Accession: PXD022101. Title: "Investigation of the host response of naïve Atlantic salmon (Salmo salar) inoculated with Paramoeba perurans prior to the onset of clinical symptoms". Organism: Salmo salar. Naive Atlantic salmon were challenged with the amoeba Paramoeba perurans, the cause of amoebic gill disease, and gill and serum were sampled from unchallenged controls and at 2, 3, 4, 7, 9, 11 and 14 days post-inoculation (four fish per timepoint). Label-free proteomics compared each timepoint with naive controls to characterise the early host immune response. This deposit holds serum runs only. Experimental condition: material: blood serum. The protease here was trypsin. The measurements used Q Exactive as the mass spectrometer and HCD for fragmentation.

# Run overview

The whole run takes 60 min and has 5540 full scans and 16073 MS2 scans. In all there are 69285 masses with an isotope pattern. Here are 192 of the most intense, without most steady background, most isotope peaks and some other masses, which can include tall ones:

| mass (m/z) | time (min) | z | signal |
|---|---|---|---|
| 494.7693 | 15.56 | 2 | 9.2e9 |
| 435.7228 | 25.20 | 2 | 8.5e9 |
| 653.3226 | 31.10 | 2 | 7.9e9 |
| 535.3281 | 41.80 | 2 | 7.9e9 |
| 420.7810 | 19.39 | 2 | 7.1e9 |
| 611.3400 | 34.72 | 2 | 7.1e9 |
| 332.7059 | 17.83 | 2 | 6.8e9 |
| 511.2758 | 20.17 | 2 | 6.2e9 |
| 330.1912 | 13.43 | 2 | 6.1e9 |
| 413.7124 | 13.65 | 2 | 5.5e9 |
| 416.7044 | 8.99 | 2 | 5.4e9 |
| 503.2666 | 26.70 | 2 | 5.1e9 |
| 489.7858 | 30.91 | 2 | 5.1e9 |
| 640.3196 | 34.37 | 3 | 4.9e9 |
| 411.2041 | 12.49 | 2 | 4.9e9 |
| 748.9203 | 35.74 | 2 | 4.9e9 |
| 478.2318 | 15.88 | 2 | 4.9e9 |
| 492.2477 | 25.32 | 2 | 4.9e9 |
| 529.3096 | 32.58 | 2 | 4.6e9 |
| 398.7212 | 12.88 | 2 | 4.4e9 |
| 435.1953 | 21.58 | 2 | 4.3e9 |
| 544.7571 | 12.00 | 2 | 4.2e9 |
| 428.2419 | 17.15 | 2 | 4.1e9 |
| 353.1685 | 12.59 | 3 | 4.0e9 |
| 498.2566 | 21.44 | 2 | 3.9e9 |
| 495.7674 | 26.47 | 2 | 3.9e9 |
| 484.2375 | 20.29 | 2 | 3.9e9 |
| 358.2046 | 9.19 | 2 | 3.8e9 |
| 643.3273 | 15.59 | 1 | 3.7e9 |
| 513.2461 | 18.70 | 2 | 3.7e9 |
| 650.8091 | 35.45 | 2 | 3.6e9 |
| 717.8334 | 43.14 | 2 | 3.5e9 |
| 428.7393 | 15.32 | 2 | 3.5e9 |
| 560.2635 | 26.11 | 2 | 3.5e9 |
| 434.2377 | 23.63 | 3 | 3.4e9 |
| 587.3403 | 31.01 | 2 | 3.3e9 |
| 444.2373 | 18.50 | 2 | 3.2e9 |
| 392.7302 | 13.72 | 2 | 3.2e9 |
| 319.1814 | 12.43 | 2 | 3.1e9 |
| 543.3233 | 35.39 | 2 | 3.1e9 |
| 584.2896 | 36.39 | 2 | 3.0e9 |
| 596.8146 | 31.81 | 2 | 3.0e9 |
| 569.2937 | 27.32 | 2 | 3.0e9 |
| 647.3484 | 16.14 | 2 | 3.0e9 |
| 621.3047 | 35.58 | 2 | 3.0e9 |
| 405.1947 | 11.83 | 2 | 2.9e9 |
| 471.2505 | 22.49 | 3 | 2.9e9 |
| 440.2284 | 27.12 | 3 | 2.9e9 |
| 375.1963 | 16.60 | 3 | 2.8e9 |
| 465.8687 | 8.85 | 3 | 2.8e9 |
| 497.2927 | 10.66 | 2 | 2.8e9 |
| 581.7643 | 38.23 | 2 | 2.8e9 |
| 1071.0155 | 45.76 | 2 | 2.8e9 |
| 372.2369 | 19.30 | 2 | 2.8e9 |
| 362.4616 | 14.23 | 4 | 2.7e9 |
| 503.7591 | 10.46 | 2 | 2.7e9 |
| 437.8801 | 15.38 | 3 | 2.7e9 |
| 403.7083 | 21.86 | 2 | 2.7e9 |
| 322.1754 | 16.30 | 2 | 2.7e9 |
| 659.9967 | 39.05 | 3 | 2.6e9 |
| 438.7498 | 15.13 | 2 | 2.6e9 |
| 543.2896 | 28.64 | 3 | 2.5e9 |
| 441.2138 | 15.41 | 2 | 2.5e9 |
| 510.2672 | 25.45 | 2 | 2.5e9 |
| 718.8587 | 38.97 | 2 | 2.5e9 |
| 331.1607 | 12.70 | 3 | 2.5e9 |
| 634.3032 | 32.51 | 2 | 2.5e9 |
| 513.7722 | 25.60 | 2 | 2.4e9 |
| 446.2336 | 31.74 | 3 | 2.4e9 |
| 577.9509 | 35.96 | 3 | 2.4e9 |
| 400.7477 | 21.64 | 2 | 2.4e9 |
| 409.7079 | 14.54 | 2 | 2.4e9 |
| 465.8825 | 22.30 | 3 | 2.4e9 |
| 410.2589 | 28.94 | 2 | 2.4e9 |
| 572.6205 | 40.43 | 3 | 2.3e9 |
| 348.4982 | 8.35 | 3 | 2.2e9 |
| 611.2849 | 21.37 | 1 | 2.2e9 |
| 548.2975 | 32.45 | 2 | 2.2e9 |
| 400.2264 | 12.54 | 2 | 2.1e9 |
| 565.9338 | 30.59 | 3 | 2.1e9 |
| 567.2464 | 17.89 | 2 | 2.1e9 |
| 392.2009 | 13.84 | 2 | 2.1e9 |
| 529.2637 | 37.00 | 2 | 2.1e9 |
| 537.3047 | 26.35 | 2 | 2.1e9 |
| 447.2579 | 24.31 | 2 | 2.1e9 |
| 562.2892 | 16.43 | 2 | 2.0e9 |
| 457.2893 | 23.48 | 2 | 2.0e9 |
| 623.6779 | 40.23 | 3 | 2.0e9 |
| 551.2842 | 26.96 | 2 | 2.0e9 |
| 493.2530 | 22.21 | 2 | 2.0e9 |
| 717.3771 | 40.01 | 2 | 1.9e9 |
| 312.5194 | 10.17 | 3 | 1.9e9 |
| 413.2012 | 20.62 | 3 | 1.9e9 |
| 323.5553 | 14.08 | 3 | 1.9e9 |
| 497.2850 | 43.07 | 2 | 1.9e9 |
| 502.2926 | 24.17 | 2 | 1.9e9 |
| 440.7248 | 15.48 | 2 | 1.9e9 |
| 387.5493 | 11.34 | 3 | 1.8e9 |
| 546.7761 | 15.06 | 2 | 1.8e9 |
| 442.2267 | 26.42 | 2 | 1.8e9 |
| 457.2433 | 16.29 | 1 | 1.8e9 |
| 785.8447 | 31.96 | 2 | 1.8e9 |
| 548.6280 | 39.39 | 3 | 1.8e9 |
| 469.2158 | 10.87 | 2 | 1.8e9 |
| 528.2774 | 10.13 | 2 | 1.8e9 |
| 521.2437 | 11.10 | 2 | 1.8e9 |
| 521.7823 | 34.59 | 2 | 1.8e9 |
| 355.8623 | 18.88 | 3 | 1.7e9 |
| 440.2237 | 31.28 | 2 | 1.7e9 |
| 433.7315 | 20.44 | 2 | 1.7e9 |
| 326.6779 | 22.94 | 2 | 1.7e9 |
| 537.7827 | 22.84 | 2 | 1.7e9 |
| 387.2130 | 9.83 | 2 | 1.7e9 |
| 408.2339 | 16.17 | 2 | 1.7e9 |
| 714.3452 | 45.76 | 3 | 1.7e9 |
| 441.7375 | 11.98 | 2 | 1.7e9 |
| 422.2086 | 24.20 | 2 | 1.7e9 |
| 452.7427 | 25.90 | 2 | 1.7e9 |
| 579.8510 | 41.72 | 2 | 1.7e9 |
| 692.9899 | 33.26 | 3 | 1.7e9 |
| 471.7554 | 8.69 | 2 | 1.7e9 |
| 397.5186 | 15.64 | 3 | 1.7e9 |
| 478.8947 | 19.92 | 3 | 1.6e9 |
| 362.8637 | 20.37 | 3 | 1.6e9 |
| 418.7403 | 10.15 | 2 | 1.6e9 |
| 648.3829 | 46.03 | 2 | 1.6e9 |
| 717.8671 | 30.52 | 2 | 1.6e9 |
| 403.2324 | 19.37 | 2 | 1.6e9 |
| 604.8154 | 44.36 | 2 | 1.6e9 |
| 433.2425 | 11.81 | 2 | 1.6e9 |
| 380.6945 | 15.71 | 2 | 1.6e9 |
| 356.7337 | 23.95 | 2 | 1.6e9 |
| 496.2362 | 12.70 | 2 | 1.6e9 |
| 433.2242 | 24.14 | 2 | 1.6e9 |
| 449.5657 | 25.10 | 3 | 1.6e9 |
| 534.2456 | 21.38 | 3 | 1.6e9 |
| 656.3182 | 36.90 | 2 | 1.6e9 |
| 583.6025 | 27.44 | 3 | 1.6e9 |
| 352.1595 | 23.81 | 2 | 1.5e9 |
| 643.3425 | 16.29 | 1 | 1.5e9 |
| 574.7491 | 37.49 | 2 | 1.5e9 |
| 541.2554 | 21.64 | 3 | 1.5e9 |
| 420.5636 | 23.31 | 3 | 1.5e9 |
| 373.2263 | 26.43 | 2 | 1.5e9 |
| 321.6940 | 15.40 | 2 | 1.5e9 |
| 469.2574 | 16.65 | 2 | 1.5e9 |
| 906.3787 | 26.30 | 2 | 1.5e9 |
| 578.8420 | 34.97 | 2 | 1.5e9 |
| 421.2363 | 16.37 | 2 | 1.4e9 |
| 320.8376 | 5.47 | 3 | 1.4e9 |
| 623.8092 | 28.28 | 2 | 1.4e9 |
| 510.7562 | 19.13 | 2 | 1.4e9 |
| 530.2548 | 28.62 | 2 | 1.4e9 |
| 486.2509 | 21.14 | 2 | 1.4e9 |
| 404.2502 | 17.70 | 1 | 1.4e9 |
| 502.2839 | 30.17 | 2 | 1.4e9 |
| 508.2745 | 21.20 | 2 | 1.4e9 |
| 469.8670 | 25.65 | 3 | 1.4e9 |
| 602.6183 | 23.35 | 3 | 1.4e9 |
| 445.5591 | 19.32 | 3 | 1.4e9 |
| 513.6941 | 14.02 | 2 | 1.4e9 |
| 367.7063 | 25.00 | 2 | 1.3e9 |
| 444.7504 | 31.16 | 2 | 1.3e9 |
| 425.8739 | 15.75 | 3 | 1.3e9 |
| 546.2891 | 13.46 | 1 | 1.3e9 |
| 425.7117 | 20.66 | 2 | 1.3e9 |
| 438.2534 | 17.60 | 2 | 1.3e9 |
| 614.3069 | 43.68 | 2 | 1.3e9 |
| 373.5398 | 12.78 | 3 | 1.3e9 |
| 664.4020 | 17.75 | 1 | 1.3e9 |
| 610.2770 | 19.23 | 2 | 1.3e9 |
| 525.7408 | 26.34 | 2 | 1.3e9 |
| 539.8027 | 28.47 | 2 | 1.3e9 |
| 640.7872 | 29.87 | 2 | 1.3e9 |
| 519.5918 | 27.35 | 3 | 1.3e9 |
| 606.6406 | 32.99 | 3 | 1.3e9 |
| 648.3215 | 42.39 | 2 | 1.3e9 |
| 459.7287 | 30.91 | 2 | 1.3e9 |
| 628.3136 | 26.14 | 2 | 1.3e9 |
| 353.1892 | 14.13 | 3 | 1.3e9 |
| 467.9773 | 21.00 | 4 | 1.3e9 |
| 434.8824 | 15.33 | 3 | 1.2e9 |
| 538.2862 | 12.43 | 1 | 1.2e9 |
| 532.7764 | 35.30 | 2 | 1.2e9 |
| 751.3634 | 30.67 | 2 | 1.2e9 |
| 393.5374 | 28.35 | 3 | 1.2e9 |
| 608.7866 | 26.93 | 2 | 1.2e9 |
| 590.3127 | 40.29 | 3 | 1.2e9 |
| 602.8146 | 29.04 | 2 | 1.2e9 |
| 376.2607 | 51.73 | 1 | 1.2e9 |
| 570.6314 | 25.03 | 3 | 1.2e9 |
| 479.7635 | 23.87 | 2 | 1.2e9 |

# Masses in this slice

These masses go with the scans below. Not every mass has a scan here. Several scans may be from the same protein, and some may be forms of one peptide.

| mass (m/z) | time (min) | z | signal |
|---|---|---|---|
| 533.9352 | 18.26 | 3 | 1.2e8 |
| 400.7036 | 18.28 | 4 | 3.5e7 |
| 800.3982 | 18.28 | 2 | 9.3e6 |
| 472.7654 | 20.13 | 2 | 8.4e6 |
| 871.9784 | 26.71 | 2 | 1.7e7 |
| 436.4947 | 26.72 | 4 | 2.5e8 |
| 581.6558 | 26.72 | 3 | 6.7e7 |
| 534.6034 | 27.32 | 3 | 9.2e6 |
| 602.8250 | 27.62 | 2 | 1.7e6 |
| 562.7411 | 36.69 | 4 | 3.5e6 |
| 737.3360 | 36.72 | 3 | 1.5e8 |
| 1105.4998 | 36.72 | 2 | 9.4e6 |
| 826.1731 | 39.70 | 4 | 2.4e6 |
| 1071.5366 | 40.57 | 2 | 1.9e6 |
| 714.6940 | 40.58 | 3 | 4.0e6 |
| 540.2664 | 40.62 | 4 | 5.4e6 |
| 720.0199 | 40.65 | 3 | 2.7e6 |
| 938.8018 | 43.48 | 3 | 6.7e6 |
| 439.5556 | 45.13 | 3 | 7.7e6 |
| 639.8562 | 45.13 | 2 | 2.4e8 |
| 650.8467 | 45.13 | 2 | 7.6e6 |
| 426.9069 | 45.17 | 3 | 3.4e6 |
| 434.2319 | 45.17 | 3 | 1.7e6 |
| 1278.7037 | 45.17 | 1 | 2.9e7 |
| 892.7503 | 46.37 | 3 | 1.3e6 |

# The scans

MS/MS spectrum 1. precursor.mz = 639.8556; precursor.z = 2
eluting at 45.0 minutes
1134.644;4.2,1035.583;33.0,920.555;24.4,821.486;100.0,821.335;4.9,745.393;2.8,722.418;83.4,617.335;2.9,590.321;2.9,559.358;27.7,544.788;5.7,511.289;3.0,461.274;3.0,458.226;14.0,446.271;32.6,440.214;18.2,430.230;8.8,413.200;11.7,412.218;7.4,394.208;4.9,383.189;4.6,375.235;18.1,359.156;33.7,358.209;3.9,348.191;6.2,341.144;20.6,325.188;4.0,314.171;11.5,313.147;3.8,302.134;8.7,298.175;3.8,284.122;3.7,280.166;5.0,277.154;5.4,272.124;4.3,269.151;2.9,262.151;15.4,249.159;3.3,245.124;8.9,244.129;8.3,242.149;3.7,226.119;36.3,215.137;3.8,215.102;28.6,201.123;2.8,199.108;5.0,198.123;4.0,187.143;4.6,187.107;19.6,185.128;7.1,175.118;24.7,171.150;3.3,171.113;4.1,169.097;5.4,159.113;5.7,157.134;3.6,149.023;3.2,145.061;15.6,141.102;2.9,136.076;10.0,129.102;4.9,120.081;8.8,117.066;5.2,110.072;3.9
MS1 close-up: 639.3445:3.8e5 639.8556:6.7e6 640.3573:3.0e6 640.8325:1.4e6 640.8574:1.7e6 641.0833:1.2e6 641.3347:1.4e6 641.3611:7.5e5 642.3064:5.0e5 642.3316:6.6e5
Leading candidate: GSVDVVYLALSR - 99%
From: Alpha-2-macroglobulin isoform X2 (LOC106612536, A0ABM3FAW6)
Ions assigned: [(175.118, "y1"), (262.151, "y2"), (375.235, "y3"), (446.271, "y4"), (559.358, "y5"), (722.418, "y6"), (821.486, "y7"), (920.555, "y8"), (1035.583, "y9"), (1134.644, "y10"), (145.061, "b2"), (244.129, "b3"), (359.156, "b4"), (458.226, "b5"), (245.124, "y2-NH3"), (358.209, "y3-NH3"), (226.119, "b3-H2O"), (341.144, "b4-H2O"), (440.214, "b5-H2O"), (117.066, "a2"), (430.230, "a5"), (157.134, "int LA-CO"), (159.113, "int SV-CO"), (169.097, "int SV-H2O"), (185.128, "int LA"), (187.107, "int SV"), (201.123, "int LS"), (215.102, "int VD"), (249.159, "int YL-CO"), (277.154, "int YL"), (284.122, "int SVD-H2O"), (302.134, "int SVD"), (314.171, "int VDV"), (348.191, "int YLA"), (461.274, "int YLAL"), (136.076, "Y immonium")]

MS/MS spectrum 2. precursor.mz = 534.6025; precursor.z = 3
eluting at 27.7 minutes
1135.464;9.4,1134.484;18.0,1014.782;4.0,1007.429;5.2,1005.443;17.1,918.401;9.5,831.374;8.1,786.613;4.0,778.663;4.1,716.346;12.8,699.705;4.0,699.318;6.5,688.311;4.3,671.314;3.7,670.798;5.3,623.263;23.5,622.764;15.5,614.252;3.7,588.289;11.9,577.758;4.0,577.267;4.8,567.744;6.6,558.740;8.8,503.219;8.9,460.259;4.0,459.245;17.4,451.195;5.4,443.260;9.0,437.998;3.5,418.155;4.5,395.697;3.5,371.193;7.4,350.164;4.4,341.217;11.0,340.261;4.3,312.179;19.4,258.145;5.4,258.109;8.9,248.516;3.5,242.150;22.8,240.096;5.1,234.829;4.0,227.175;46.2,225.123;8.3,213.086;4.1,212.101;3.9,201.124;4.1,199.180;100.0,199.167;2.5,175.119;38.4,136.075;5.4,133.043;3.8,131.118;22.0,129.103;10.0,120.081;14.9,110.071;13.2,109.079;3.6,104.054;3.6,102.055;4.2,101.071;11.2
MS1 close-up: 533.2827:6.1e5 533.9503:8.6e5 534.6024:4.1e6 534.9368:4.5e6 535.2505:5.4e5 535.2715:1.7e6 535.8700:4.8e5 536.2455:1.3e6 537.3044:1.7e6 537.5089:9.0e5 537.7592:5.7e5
Leading candidate: ILLQESSDQEFHR - 99%
From: Alpha-2-macroglobulin isoform X2 (LOC106612536, A0ABM3FAW6)
Ions assigned: [(175.119, "y1"), (312.179, "y2"), (459.245, "y3"), (588.289, "y4"), (716.346, "y5"), (831.374, "y6"), (918.401, "y7"), (1005.443, "y8"), (503.219, "y8^2"), (1134.484, "y9"), (567.744, "y9^2"), (688.311, "y11^2"), (227.175, "b2"), (340.261, "b3"), (699.318, "y5-NH3"), (350.164, "y5-NH3^2"), (451.195, "y7-NH3^2"), (558.740, "y9-H2O^2"), (622.764, "y10-H2O^2"), (623.263, "y10-NH3^2"), (199.180, "a2"), (240.096, "int QE-H2O"), (242.150, "int LQ"), (258.109, "int QE"), (371.193, "int LQE"), (418.155, "int SSDQ"), (101.071, "Q immonium"), (102.055, "E immonium"), (110.071, "H immonium"), (120.081, "F immonium")]

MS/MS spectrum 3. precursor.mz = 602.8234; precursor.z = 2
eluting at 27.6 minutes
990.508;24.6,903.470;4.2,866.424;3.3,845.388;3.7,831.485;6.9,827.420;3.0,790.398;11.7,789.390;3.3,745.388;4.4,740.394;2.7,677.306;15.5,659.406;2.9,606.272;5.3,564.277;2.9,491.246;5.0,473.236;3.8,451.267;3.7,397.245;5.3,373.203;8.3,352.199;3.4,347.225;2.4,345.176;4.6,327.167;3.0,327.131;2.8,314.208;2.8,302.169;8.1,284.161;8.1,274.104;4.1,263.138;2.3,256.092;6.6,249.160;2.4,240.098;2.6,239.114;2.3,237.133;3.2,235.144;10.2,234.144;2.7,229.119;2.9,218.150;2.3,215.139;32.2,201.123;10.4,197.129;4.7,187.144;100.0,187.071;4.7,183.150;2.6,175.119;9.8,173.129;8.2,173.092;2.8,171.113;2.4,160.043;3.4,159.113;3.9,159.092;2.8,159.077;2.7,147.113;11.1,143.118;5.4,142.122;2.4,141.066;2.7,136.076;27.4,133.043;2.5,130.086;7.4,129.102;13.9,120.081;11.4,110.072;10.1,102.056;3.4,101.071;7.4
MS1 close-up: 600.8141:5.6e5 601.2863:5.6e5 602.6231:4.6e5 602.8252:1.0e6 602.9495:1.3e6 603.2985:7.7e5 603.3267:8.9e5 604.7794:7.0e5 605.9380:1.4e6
Leading candidate: TISLIADEQSK - 99%
From: Alpha-2-macroglobulin isoform X2 (LOC106612536, A0ABM3FAW6)
Ions assigned: [(147.113, "y1"), (234.144, "y2"), (491.246, "y4"), (606.272, "y5"), (677.306, "y6"), (790.398, "y7"), (903.470, "y8"), (990.508, "y9"), (215.139, "b2"), (302.169, "b3"), (129.102, "y1-H2O"), (130.086, "y1-NH3"), (345.176, "y3-NH3"), (473.236, "y4-H2O"), (197.129, "b2-H2O"), (284.161, "b3-H2O"), (397.245, "b4-H2O"), (187.144, "a2"), (159.077, "int AD-CO"), (173.129, "int IS-CO"), (187.071, "int AD"), (201.123, "int IS"), (314.208, "int ISL"), (101.071, "Q immonium"), (102.056, "E immonium")]

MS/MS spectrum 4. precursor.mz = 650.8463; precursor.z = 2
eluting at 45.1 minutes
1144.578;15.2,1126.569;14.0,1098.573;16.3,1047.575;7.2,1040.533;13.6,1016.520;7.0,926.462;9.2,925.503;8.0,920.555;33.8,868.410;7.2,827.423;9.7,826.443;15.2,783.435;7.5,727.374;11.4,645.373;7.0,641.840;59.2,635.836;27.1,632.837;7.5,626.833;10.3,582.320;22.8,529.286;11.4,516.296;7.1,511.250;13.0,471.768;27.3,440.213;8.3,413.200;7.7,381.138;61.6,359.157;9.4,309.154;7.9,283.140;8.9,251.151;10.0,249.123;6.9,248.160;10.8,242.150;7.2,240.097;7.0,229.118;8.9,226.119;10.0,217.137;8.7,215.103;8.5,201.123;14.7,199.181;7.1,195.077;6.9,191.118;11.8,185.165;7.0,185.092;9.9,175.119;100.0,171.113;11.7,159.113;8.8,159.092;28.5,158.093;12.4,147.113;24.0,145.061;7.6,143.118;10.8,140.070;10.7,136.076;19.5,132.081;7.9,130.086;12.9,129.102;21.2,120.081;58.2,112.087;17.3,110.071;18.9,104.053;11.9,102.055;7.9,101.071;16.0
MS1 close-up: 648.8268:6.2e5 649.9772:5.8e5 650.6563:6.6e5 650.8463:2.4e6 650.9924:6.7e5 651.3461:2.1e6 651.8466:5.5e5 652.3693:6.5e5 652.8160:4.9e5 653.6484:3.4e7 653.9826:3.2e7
Leading candidate: GSVDVVYLALSR with a sodium ion in place of a proton (+21.982 Da) (unlocalised) - 35%
From: Alpha-2-macroglobulin isoform X2 (LOC106612536, A0ABM3FAW6), if the peptide is right
Ions assigned: [(175.119, "y1"), (920.555, "y8"), (529.286, "y9^2"), (145.061, "b2"), (381.138, "b4"), (926.462, "b9"), (1126.569, "b11"), (158.093, "y1-NH3"), (1040.533, "y9-NH3"), (226.119, "b3-H2O"), (1098.573, "a11"), (641.840, "prec-H2O^2"), (112.087, "R-NH3 immonium"), (136.076, "Y immonium")]

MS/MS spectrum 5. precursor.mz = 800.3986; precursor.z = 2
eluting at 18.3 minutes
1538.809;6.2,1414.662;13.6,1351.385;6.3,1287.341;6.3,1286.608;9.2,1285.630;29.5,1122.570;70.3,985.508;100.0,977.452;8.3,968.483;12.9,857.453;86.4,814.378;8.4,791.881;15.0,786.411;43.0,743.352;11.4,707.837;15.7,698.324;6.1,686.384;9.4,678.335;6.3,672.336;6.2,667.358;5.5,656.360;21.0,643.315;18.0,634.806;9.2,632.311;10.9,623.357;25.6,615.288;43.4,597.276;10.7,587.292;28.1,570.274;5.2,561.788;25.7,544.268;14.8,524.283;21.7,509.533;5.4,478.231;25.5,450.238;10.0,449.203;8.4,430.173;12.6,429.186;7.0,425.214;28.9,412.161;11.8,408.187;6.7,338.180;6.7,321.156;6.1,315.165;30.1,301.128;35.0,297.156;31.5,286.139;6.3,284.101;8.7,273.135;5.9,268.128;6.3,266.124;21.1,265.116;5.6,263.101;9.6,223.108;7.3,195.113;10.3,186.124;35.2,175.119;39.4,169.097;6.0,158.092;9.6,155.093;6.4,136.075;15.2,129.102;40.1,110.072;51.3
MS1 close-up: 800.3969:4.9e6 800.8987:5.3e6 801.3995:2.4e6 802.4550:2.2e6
Leading candidate: GKEYHQAYVVSYR - 99%
From: a variant or close relative of Alpha-2-macroglobulin isoform X2 (LOC106612536, A0ABM3FAW6)
Ions assigned: [(175.119, "y1"), (338.180, "y2"), (425.214, "y3"), (524.283, "y4"), (623.357, "y5"), (786.411, "y6"), (857.453, "y7"), (985.508, "y8"), (1122.570, "y9"), (561.788, "y9^2"), (1285.630, "y10"), (643.315, "y10^2"), (1414.662, "y11"), (707.837, "y11^2"), (186.124, "b2"), (315.165, "b3"), (478.231, "b4"), (615.288, "b5"), (743.352, "b6"), (814.378, "b7"), (977.452, "b8"), (158.092, "y1-NH3"), (321.156, "y2-NH3"), (408.187, "y3-NH3"), (968.483, "y8-NH3"), (634.806, "y10-NH3^2"), (169.097, "b2-NH3"), (297.156, "b3-H2O"), (597.276, "b5-H2O"), (450.238, "a4"), (587.292, "a5"), (791.881, "prec-NH3^2"), (266.124, "int HQ"), (273.135, "int YH-CO"), (301.128, "int YH"), (412.161, "int EYH-H2O"), (429.186, "int YHQ"), (430.173, "int EYH"), (110.072, "H immonium"), (136.075, "Y immonium")]

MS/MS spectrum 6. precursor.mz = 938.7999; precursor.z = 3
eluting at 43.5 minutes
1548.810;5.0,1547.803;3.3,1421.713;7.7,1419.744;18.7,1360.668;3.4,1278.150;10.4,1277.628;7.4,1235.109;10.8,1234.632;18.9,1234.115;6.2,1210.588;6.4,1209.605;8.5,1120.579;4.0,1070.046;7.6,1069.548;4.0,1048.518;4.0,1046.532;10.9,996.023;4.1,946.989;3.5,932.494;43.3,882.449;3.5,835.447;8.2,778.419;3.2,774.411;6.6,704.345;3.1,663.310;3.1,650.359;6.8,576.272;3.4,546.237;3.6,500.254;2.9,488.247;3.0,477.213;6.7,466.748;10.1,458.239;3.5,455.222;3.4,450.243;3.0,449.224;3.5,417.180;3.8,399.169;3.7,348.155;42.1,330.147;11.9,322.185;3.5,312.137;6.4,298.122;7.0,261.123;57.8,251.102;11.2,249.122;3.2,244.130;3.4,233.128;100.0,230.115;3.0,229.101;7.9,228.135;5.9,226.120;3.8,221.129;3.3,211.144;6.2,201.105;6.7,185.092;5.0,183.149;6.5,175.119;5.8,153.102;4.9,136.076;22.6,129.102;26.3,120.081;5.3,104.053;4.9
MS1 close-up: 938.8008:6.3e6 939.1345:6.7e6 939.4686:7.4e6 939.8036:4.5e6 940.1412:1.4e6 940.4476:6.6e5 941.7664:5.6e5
Leading candidate: PYSPMTFVQTDKPIYNPGQTVQFR - 99%
From: Alpha-2-macroglobulin isoform X2 (LOC106612536, A0ABM3FAW6)
Ions assigned: [(175.119, "y1"), (322.185, "y2"), (450.243, "y3"), (650.359, "y5"), (778.419, "y6"), (835.447, "y7"), (932.494, "y8"), (466.748, "y8^2"), (1046.532, "y9"), (1209.605, "y10"), (1419.744, "y12"), (1547.803, "y13"), (774.411, "y13^2"), (882.449, "y15^2"), (996.023, "y17^2"), (1069.548, "y18^2"), (1234.115, "y21^2"), (1277.628, "y22^2"), (261.123, "b2"), (348.155, "b3"), (458.239, "y8-NH3^2"), (330.147, "b3-H2O"), (233.128, "a2"), (183.149, "int PI-CO"), (185.092, "int SP"), (201.105, "int PM-CO"), (211.144, "int PI"), (221.129, "int TF-CO"), (228.135, "int VQ"), (229.101, "int PM"), (244.130, "int DK"), (249.122, "int TF"), (251.102, "int YS"), (417.180, "int SPMT"), (477.213, "int PMTF"), (488.247, "int PIYN"), (704.345, "int PMTFVQ"), (104.053, "M immonium"), (120.081, "F immonium"), (136.076, "Y immonium"), (1070.046, "y18^2 isotope"), (1548.810, "y13 isotope")]

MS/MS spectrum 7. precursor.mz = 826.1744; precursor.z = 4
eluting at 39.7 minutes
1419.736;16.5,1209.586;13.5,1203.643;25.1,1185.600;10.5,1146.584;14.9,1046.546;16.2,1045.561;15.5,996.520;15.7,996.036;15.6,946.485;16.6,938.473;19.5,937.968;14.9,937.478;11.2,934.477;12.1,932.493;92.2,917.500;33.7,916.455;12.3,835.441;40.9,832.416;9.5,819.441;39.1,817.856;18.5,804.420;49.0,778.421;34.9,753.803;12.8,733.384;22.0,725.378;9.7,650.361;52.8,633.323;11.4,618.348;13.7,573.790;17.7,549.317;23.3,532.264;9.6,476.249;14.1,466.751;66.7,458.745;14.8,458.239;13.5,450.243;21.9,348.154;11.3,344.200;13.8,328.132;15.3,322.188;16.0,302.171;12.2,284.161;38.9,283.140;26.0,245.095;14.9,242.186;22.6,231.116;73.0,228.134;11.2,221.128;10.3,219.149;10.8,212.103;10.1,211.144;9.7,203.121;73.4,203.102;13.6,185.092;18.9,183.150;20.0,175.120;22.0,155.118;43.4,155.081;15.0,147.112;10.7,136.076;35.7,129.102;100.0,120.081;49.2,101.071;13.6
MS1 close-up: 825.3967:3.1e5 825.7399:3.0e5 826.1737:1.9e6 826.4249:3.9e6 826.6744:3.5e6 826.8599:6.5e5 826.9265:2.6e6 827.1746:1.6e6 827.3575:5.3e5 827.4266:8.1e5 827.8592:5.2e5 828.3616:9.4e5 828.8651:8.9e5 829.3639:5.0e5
Relative to scan 6, this peptide measures about 487.29 Da heavier. Recurring here: scan 6's y5, y6, y7, y8, y8^2, y9, y10 and y12.
Leading candidate: VMIKPYSPM[Oxidation]TFVQTDKPIYNPGQTVQFR - 99%
From: Alpha-2-macroglobulin isoform X2 (LOC106612536, A0ABM3FAW6)
Ions assigned: [(175.120, "y1"), (322.188, "y2"), (450.243, "y3"), (549.317, "y4"), (650.361, "y5"), (778.421, "y6"), (835.441, "y7"), (932.493, "y8"), (466.751, "y8^2"), (1046.546, "y9"), (1209.586, "y10"), (1419.736, "y12"), (946.485, "y16^2"), (231.116, "b2"), (344.200, "b3"), (819.441, "b7"), (458.745, "b8^2"), (532.264, "b9^2"), (1185.600, "b20^2"), (458.239, "y8-NH3^2"), (937.478, "y16-H2O^2"), (937.968, "y16-NH3^2"), (228.134, "b4-NH3^2"), (573.790, "b10-H2O^2"), (203.121, "a2"), (155.081, "int PG"), (183.150, "int PI-CO"), (185.092, "int SP"), (211.144, "int PI"), (212.103, "int NP"), (242.186, "int IK"), (245.095, "int PM[Oxidation]"), (283.140, "int PGQ"), (348.154, "int PYS"), (476.249, "int KPYS"), (101.071, "Q immonium"), (120.081, "F immonium"), (136.076, "Y immonium"), (938.473, "y16-NH3^2 isotope")]

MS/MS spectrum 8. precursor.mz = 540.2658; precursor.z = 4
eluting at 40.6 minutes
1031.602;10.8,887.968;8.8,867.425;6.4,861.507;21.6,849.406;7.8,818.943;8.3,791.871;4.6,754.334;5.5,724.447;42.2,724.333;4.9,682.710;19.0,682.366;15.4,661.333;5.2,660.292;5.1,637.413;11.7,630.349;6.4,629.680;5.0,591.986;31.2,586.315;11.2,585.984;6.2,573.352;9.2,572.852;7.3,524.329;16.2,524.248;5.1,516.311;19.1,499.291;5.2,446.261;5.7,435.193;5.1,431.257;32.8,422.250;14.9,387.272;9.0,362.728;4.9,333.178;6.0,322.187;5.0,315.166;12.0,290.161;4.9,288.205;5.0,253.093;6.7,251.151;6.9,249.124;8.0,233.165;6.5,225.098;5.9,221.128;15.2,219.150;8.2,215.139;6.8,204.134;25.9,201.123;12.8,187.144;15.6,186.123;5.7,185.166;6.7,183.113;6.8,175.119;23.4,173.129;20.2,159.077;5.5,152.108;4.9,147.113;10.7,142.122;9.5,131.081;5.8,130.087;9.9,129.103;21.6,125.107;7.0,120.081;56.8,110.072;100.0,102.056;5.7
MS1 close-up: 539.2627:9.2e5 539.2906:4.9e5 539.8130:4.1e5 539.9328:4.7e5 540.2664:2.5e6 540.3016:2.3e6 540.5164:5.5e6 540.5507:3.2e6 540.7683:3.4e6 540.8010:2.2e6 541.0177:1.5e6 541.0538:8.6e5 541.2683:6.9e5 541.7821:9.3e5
Leading candidate: LTFVDTPTIYEHGSIIEGK + a potassium ion in place of a proton (+37.956 Da) (site open) - 40%
From: Alpha-2-macroglobulin isoform X2 (LOC106612536, A0ABM3FAW6), if the peptide is right
Ions assigned: [(147.113, "y1"), (204.134, "y2"), (333.178, "y3"), (446.261, "y4"), (791.871, "y14^2"), (215.139, "b2"), (129.103, "y1-H2O"), (130.087, "y1-NH3"), (186.123, "y2-H2O"), (315.166, "y3-H2O"), (187.144, "a2"), (102.056, "E immonium"), (110.072, "H immonium"), (120.081, "F immonium")]

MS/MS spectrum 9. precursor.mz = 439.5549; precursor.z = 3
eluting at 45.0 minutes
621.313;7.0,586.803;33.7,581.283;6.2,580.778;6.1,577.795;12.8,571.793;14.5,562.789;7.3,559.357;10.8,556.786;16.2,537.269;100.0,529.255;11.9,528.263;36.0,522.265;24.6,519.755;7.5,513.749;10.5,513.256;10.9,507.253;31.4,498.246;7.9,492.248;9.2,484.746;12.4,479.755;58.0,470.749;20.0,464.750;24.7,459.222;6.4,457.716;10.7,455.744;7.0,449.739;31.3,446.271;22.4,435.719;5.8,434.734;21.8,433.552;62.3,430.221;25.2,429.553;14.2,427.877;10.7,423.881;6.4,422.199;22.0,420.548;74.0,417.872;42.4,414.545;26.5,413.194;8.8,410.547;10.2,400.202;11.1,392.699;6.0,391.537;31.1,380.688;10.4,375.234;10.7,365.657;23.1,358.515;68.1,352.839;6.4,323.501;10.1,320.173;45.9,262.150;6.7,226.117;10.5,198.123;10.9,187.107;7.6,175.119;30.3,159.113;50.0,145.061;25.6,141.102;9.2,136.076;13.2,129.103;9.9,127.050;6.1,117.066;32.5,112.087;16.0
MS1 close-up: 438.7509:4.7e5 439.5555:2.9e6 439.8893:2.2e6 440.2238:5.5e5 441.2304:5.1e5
Leading candidate: not identified

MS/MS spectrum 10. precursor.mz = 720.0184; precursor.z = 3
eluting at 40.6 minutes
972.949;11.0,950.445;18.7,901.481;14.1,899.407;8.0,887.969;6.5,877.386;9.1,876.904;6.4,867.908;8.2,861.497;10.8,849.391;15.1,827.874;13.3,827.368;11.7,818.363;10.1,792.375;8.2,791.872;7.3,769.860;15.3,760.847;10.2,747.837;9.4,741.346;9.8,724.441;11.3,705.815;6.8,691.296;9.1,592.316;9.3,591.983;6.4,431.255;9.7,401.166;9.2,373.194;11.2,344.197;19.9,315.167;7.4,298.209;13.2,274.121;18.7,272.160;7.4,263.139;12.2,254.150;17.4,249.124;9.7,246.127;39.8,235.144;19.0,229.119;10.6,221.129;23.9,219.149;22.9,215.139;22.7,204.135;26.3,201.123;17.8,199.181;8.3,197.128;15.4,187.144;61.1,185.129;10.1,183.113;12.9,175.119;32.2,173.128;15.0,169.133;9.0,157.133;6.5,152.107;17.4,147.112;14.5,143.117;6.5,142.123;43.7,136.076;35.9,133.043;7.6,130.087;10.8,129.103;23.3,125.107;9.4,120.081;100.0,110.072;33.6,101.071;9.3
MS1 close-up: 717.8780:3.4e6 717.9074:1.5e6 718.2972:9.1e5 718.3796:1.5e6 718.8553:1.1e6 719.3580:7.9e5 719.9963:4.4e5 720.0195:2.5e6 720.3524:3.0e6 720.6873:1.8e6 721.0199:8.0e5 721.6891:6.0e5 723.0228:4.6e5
Leading candidate: LTFVDTPTIYEHGSIIEGK, carrying a calcium ion in place of two protons (+37.947 Da) at an undetermined site - 40%
From: Alpha-2-macroglobulin isoform X2 (LOC106612536, A0ABM3FAW6), if the peptide is right
Ions assigned: [(147.112, "y1"), (204.135, "y2"), (741.346, "y7"), (791.872, "y14^2"), (849.391, "y15^2"), (215.139, "b2"), (129.103, "y1-H2O"), (130.087, "y1-NH3"), (197.128, "b2-H2O"), (344.197, "b3-H2O"), (187.144, "a2"), (110.072, "H immonium"), (120.081, "F immonium"), (136.076, "Y immonium"), (792.375, "y14^2 isotope")]

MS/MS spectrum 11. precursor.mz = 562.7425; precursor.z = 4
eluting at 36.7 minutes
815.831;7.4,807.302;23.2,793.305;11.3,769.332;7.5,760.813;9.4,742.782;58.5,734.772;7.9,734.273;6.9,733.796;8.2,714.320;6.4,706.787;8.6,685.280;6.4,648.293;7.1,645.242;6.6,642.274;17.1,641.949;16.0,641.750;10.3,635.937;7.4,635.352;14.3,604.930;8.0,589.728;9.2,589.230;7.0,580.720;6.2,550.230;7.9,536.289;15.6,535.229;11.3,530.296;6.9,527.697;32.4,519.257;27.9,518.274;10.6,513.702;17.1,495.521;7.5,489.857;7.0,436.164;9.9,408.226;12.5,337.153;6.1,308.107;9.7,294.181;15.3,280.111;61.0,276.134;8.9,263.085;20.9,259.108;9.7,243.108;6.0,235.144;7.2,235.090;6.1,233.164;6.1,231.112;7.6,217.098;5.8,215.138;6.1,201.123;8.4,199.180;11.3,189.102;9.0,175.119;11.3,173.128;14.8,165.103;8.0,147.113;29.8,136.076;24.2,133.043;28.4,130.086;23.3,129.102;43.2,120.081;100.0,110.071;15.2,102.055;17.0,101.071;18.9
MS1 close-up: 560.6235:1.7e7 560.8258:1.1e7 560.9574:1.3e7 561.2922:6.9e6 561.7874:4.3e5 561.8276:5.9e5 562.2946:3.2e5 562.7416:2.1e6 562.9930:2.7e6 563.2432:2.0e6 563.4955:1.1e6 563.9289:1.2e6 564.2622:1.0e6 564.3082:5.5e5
Leading candidate: C[Carbamidomethyl]FQFQAPHVESDEVQNFK with a potassium ion in place of a proton (+37.956 Da) (unlocalised) - 90%
From: Alpha-2-macroglobulin isoform X2 (LOC106612536, A0ABM3FAW6)
Ions assigned: [(147.113, "y1"), (294.181, "y2"), (408.226, "y3"), (536.289, "y4"), (635.352, "y5"), (769.332, "y13^2"), (604.930, "y15^3"), (308.107, "b2"), (436.164, "b3"), (641.750, "b10^2"), (685.280, "b11^2"), (742.782, "b12^2"), (807.302, "b13^2"), (129.102, "y1-H2O"), (130.086, "y1-NH3"), (518.274, "y4-H2O"), (519.257, "y4-NH3"), (760.813, "y13-NH3^2"), (733.796, "b12-H2O^2"), (734.273, "b12-NH3^2"), (133.043, "a1"), (280.111, "a2"), (243.108, "int QN"), (276.134, "int FQ"), (101.071, "Q immonium"), (102.055, "E immonium"), (110.071, "H immonium"), (120.081, "F immonium"), (734.772, "b12-NH3^2 isotope")]

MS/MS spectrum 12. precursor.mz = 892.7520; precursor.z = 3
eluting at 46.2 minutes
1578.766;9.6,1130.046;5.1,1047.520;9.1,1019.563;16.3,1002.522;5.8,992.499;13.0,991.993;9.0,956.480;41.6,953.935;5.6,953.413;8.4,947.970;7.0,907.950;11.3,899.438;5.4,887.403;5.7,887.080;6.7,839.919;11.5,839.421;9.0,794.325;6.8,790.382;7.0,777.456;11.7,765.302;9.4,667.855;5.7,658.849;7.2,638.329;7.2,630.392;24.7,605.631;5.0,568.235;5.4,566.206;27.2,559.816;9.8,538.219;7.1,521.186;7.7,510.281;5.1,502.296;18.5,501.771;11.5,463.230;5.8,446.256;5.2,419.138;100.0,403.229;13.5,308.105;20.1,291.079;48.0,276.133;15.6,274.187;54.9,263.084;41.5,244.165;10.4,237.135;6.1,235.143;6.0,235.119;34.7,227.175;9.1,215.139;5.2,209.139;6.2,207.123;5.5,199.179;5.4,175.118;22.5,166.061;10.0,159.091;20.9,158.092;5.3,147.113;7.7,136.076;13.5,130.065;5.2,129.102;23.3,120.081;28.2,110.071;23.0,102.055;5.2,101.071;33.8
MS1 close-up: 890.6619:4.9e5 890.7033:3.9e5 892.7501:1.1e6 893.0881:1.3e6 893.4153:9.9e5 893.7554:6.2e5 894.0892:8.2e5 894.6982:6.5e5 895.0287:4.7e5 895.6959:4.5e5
Leading candidate: C[Pyro-carbamidomethyl]FQFQAPHVESDEVQNFKVEVR - 75%
From: Alpha-2-macroglobulin isoform X2 (LOC106612536, A0ABM3FAW6), if the peptide is right
Ions assigned: [(175.118, "y1"), (274.187, "y2"), (403.229, "y3"), (502.296, "y4"), (630.392, "y5"), (777.456, "y6"), (446.256, "y7^2"), (1019.563, "y8"), (510.281, "y8^2"), (559.816, "y9^2"), (1578.766, "y13"), (839.421, "y14^2"), (907.950, "y15^2"), (956.480, "y16^2"), (991.993, "y17^2"), (291.079, "b2"), (419.138, "b3"), (566.206, "b4"), (765.302, "b6"), (158.092, "y1-NH3"), (1002.522, "y8-NH3"), (501.771, "y8-NH3^2"), (899.438, "y15-NH3^2"), (947.970, "y16-NH3^2"), (1047.520, "y18-NH3^2"), (263.084, "a2"), (887.080, "prec-NH3^3"), (207.123, "int PH-CO"), (209.139, "int HV-CO"), (235.119, "int PH"), (237.135, "int HV"), (276.133, "int FQ"), (463.230, "int PHVE"), (101.071, "Q immonium"), (102.055, "E immonium"), (110.071, "H immonium"), (120.081, "F immonium"), (839.919, "y14^2 isotope"), (992.499, "y17^2 isotope")]

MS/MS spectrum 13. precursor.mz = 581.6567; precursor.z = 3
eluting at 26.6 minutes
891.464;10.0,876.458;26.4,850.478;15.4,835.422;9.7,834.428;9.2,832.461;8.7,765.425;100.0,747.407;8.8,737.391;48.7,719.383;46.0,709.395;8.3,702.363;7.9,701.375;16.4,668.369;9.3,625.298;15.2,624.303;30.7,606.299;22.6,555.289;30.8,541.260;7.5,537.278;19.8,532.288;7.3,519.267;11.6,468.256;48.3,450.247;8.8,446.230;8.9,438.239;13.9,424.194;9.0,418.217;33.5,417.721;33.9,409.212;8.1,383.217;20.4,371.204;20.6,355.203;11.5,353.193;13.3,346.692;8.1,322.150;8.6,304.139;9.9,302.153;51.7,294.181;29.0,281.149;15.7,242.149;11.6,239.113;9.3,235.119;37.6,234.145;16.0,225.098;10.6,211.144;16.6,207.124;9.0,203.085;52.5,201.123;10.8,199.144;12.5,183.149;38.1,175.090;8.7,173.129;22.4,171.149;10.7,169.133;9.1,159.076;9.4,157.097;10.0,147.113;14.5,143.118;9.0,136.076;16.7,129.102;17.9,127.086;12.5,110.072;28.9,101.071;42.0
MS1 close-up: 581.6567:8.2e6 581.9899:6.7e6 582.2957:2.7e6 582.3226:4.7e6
Leading candidate: GQHTLSLIQPISPHSK - 99%
From: Alpha-2-macroglobulin isoform X2 (LOC106612536, A0ABM3FAW6)
Ions assigned: [(147.113, "y1"), (234.145, "y2"), (371.204, "y3"), (468.256, "y4"), (555.289, "y5"), (668.369, "y6"), (765.425, "y7"), (383.217, "y7^2"), (424.194, "b4"), (537.278, "b5"), (624.303, "b6"), (737.391, "b7"), (850.478, "b8"), (129.102, "y1-H2O"), (353.193, "y3-H2O"), (450.247, "y4-H2O"), (747.407, "y7-H2O"), (876.458, "y8-NH3"), (438.239, "y8-H2O^2"), (519.267, "b5-H2O"), (606.299, "b6-H2O"), (719.383, "b7-H2O"), (832.461, "b8-H2O"), (709.395, "a7"), (173.129, "int LS-CO"), (183.149, "int PI-CO"), (201.123, "int LS"), (207.124, "int PH-CO"), (211.144, "int PI"), (225.098, "int HS"), (235.119, "int PH"), (239.113, "int HT"), (242.149, "int IQ"), (304.139, "int SPH-H2O"), (322.150, "int SPH"), (532.288, "int PISPH"), (101.071, "Q immonium"), (110.072, "H immonium")]

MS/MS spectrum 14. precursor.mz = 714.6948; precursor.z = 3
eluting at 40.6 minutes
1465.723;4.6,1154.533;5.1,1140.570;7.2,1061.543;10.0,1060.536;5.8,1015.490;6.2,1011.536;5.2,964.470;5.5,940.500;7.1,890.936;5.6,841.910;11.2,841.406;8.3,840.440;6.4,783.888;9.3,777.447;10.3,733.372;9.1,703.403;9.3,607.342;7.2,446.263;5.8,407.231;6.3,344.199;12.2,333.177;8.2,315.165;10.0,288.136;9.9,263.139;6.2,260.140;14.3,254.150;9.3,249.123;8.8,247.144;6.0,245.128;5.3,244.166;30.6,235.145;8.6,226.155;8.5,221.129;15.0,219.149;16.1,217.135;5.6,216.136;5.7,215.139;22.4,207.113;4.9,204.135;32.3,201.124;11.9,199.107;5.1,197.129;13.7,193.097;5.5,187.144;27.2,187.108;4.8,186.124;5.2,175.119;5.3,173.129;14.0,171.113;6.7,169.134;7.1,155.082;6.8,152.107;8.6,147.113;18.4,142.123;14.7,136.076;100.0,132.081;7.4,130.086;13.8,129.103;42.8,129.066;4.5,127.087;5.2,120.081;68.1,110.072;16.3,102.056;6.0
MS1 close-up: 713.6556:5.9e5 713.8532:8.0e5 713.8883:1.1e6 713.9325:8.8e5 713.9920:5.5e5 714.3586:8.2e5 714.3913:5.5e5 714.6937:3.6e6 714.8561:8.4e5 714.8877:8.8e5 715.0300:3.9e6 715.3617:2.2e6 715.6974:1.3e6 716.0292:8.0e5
Leading candidate: LTFVDTPTIYEHGSIIEGK with a sodium ion in place of a proton (+21.982 Da); the site is not settled - 90%
From: Alpha-2-macroglobulin isoform X2 (LOC106612536, A0ABM3FAW6)
Ions assigned: [(147.113, "y1"), (204.135, "y2"), (333.177, "y3"), (446.263, "y4"), (703.403, "y7"), (1154.533, "y10"), (1465.723, "y13"), (733.372, "y13^2"), (783.888, "y14^2"), (841.406, "y15^2"), (890.936, "y16^2"), (964.470, "y17^2"), (215.139, "b2"), (129.103, "y1-H2O"), (130.086, "y1-NH3"), (186.124, "y2-H2O"), (187.108, "y2-NH3"), (315.165, "y3-H2O"), (197.129, "b2-H2O"), (344.199, "b3-H2O"), (187.144, "a2"), (171.113, "int TP-CO"), (173.129, "int SI-CO"), (199.107, "int TP"), (201.124, "int SI"), (219.149, "int FV-CO"), (221.129, "int TF-CO"), (247.144, "int FV"), (249.123, "int TF"), (102.056, "E immonium"), (110.072, "H immonium"), (120.081, "F immonium"), (136.076, "Y immonium"), (841.910, "y15^2 isotope")]

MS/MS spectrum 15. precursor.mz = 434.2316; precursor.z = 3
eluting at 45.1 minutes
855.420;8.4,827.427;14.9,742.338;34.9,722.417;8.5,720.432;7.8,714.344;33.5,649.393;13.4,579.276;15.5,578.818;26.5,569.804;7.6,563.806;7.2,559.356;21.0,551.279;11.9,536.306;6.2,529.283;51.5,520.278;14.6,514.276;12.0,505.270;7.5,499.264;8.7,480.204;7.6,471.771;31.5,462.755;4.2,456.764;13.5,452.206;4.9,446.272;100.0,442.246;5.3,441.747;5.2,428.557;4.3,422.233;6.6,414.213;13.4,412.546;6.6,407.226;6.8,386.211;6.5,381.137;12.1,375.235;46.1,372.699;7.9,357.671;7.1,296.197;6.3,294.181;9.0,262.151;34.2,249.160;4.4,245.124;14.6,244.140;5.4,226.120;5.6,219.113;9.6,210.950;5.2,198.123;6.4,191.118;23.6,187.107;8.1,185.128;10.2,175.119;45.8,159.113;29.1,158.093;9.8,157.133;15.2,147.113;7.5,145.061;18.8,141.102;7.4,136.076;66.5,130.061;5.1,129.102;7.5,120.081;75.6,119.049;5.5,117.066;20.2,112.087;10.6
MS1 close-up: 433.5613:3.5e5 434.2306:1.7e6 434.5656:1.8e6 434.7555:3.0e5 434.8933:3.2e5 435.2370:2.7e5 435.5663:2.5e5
Relative to scan 1, this peptide measures about 21.98 Da heavier. Shared peaks include scan 1's b2, y1, y2, y3, y4, y5 and y6. Shifted by that mass: scan 1's b4 to 381.137, b5 to 480.204.
Leading candidate: GSVDVVYLALSR with a sodium ion in place of a proton (+21.982 Da); the site is not settled - 90%
From: Alpha-2-macroglobulin isoform X2 (LOC106612536, A0ABM3FAW6)
Ions assigned: [(175.119, "y1"), (262.151, "y2"), (375.235, "y3"), (446.272, "y4"), (559.356, "y5"), (722.417, "y6"), (529.283, "y9^2"), (578.818, "y10^2"), (145.061, "b2"), (381.137, "b4"), (480.204, "b5"), (579.276, "b6"), (742.338, "b7"), (855.420, "b8"), (158.093, "y1-NH3"), (244.140, "y2-H2O"), (245.124, "y2-NH3"), (520.278, "y9-H2O^2"), (226.120, "b3-H2O"), (117.066, "a2"), (551.279, "a6"), (714.344, "a7"), (827.427, "a8"), (428.557, "prec-NH3^3"), (157.133, "int LA-CO"), (159.113, "int SV-CO"), (185.128, "int LA"), (187.107, "int SV"), (112.087, "R-NH3 immonium"), (136.076, "Y immonium")]

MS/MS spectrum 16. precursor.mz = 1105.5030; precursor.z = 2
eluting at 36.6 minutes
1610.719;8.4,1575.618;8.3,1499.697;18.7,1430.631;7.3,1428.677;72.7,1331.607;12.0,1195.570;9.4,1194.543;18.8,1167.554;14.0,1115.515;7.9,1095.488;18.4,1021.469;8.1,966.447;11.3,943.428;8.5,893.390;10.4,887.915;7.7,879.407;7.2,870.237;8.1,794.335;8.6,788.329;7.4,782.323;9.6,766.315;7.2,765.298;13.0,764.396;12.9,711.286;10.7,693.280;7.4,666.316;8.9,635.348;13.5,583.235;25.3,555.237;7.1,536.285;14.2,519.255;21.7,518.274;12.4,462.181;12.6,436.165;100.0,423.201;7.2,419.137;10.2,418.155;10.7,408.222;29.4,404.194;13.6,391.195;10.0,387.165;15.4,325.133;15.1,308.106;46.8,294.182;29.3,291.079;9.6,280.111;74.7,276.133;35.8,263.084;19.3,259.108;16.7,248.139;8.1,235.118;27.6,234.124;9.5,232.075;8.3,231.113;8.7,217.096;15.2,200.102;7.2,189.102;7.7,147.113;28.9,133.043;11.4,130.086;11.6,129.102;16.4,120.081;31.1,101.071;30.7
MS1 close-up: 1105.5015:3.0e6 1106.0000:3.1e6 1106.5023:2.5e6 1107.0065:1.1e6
Relative to scan 11, this peptide measures about 37.95 Da lighter. Shared peaks include that scan's b2, b3, y1, y2, y3, y4 and y5. Moved by the same mass, divided by the ion's charge: scan 11's b13^2 to 788.329.
Leading candidate: C[Carbamidomethyl]FQFQAPHVESDEVQNFK - 99%
From: Alpha-2-macroglobulin isoform X2 (LOC106612536, A0ABM3FAW6)
Ions assigned: [(147.113, "y1"), (294.182, "y2"), (408.222, "y3"), (536.285, "y4"), (635.348, "y5"), (764.396, "y6"), (879.407, "y7"), (966.447, "y8"), (1095.488, "y9"), (1194.543, "y10"), (666.316, "y11^2"), (1428.677, "y12"), (1499.697, "y13"), (887.915, "y15^2"), (308.106, "b2"), (436.165, "b3"), (583.235, "b4"), (711.286, "b5"), (782.323, "b6"), (1115.515, "b9"), (1331.607, "b11"), (788.329, "b13^2"), (129.102, "y1-H2O"), (130.086, "y1-NH3"), (391.195, "y3-NH3"), (518.274, "y4-H2O"), (519.255, "y4-NH3"), (1610.719, "y14-NH3"), (943.428, "y16-NH3^2"), (418.155, "b3-H2O"), (419.137, "b3-NH3"), (693.280, "b5-H2O"), (765.298, "b6-NH3"), (893.390, "b15-NH3^2"), (133.043, "a1"), (280.111, "a2"), (555.237, "a4"), (200.102, "int QA"), (235.118, "int PH"), (248.139, "int FQ-CO"), (276.133, "int FQ"), (404.194, "int QFQ"), (423.201, "int FQF"), (101.071, "Q immonium"), (120.081, "F immonium")]

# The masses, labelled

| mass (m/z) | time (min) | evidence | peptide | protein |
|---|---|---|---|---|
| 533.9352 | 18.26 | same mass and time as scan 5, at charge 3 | GKEYHQAYVVSYR | a variant or close relative of Alpha-2-macroglobulin isoform X2 (A0ABM3FAW6) |
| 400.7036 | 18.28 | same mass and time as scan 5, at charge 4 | GKEYHQAYVVSYR | a variant or close relative of Alpha-2-macroglobulin isoform X2 (A0ABM3FAW6) |
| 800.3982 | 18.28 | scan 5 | GKEYHQAYVVSYR | a variant or close relative of Alpha-2-macroglobulin isoform X2 (A0ABM3FAW6) |
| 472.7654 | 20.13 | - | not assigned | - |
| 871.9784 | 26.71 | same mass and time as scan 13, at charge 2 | GQHTLSLIQPISPHSK | Alpha-2-macroglobulin isoform X2 (A0ABM3FAW6) |
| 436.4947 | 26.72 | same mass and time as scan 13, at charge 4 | GQHTLSLIQPISPHSK | Alpha-2-macroglobulin isoform X2 (A0ABM3FAW6) |
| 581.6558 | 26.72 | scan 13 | GQHTLSLIQPISPHSK | Alpha-2-macroglobulin isoform X2 (A0ABM3FAW6) |
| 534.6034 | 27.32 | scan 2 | ILLQESSDQEFHR | Alpha-2-macroglobulin isoform X2 (A0ABM3FAW6) |
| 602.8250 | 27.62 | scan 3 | TISLIADEQSK | Alpha-2-macroglobulin isoform X2 (A0ABM3FAW6) |
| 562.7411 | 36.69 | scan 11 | C[Carbamidomethyl]FQFQAPHVESDEVQNFK plus a potassium ion in place of a proton (+37.956 Da), site not determined | Alpha-2-macroglobulin isoform X2 (A0ABM3FAW6) |
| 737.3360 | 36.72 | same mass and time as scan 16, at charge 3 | C[Carbamidomethyl]FQFQAPHVESDEVQNFK | Alpha-2-macroglobulin isoform X2 (A0ABM3FAW6) |
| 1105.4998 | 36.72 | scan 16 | C[Carbamidomethyl]FQFQAPHVESDEVQNFK | Alpha-2-macroglobulin isoform X2 (A0ABM3FAW6) |
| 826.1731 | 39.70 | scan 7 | VMIKPYSPM[Oxidation]TFVQTDKPIYNPGQTVQFR | Alpha-2-macroglobulin isoform X2 (A0ABM3FAW6) |
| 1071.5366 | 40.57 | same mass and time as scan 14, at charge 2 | LTFVDTPTIYEHGSIIEGK and a sodium ion in place of a proton (+21.982 Da), position not fixed by the fragments | Alpha-2-macroglobulin isoform X2 (A0ABM3FAW6) |
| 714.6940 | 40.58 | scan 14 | LTFVDTPTIYEHGSIIEGK plus a sodium ion in place of a proton (+21.982 Da), site not determined | Alpha-2-macroglobulin isoform X2 (A0ABM3FAW6) |
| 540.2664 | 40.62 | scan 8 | LTFVDTPTIYEHGSIIEGK, carrying a potassium ion in place of a proton (+37.956 Da) at an undetermined site (only a guess) | Alpha-2-macroglobulin isoform X2 (A0ABM3FAW6), if the peptide is right |
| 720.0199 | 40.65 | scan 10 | LTFVDTPTIYEHGSIIEGK with a calcium ion in place of two protons (+37.947 Da); the site is not settled (only a guess) | Alpha-2-macroglobulin isoform X2 (A0ABM3FAW6), if the peptide is right |
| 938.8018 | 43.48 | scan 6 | PYSPMTFVQTDKPIYNPGQTVQFR | Alpha-2-macroglobulin isoform X2 (A0ABM3FAW6) |
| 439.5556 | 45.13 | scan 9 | not assigned | - |
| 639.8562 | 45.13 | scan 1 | GSVDVVYLALSR | Alpha-2-macroglobulin isoform X2 (A0ABM3FAW6) |
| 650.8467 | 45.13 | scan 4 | GSVDVVYLALSR + a sodium ion in place of a proton (+21.982 Da) (site open) (only a guess) | Alpha-2-macroglobulin isoform X2 (A0ABM3FAW6), if the peptide is right |
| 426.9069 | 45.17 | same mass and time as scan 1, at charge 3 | GSVDVVYLALSR | Alpha-2-macroglobulin isoform X2 (A0ABM3FAW6) |
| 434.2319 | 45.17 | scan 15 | GSVDVVYLALSR with a sodium ion in place of a proton (+21.982 Da); the site is not settled | Alpha-2-macroglobulin isoform X2 (A0ABM3FAW6) |
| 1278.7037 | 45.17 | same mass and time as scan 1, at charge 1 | GSVDVVYLALSR | Alpha-2-macroglobulin isoform X2 (A0ABM3FAW6) |
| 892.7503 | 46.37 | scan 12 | C[Pyro-carbamidomethyl]FQFQAPHVESDEVQNFKVEVR (uncertain) | Alpha-2-macroglobulin isoform X2 (A0ABM3FAW6), if the peptide is right |

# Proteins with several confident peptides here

- Scans 1, 2, 3, 5, 6, 7, 11, 13, 14, 15 and 16: 9 peptides of Alpha-2-macroglobulin isoform X2 (LOC106612536, A0ABM3FAW6) or of its close relatives. Scans 4, 8, 10 and 12 may belong here too.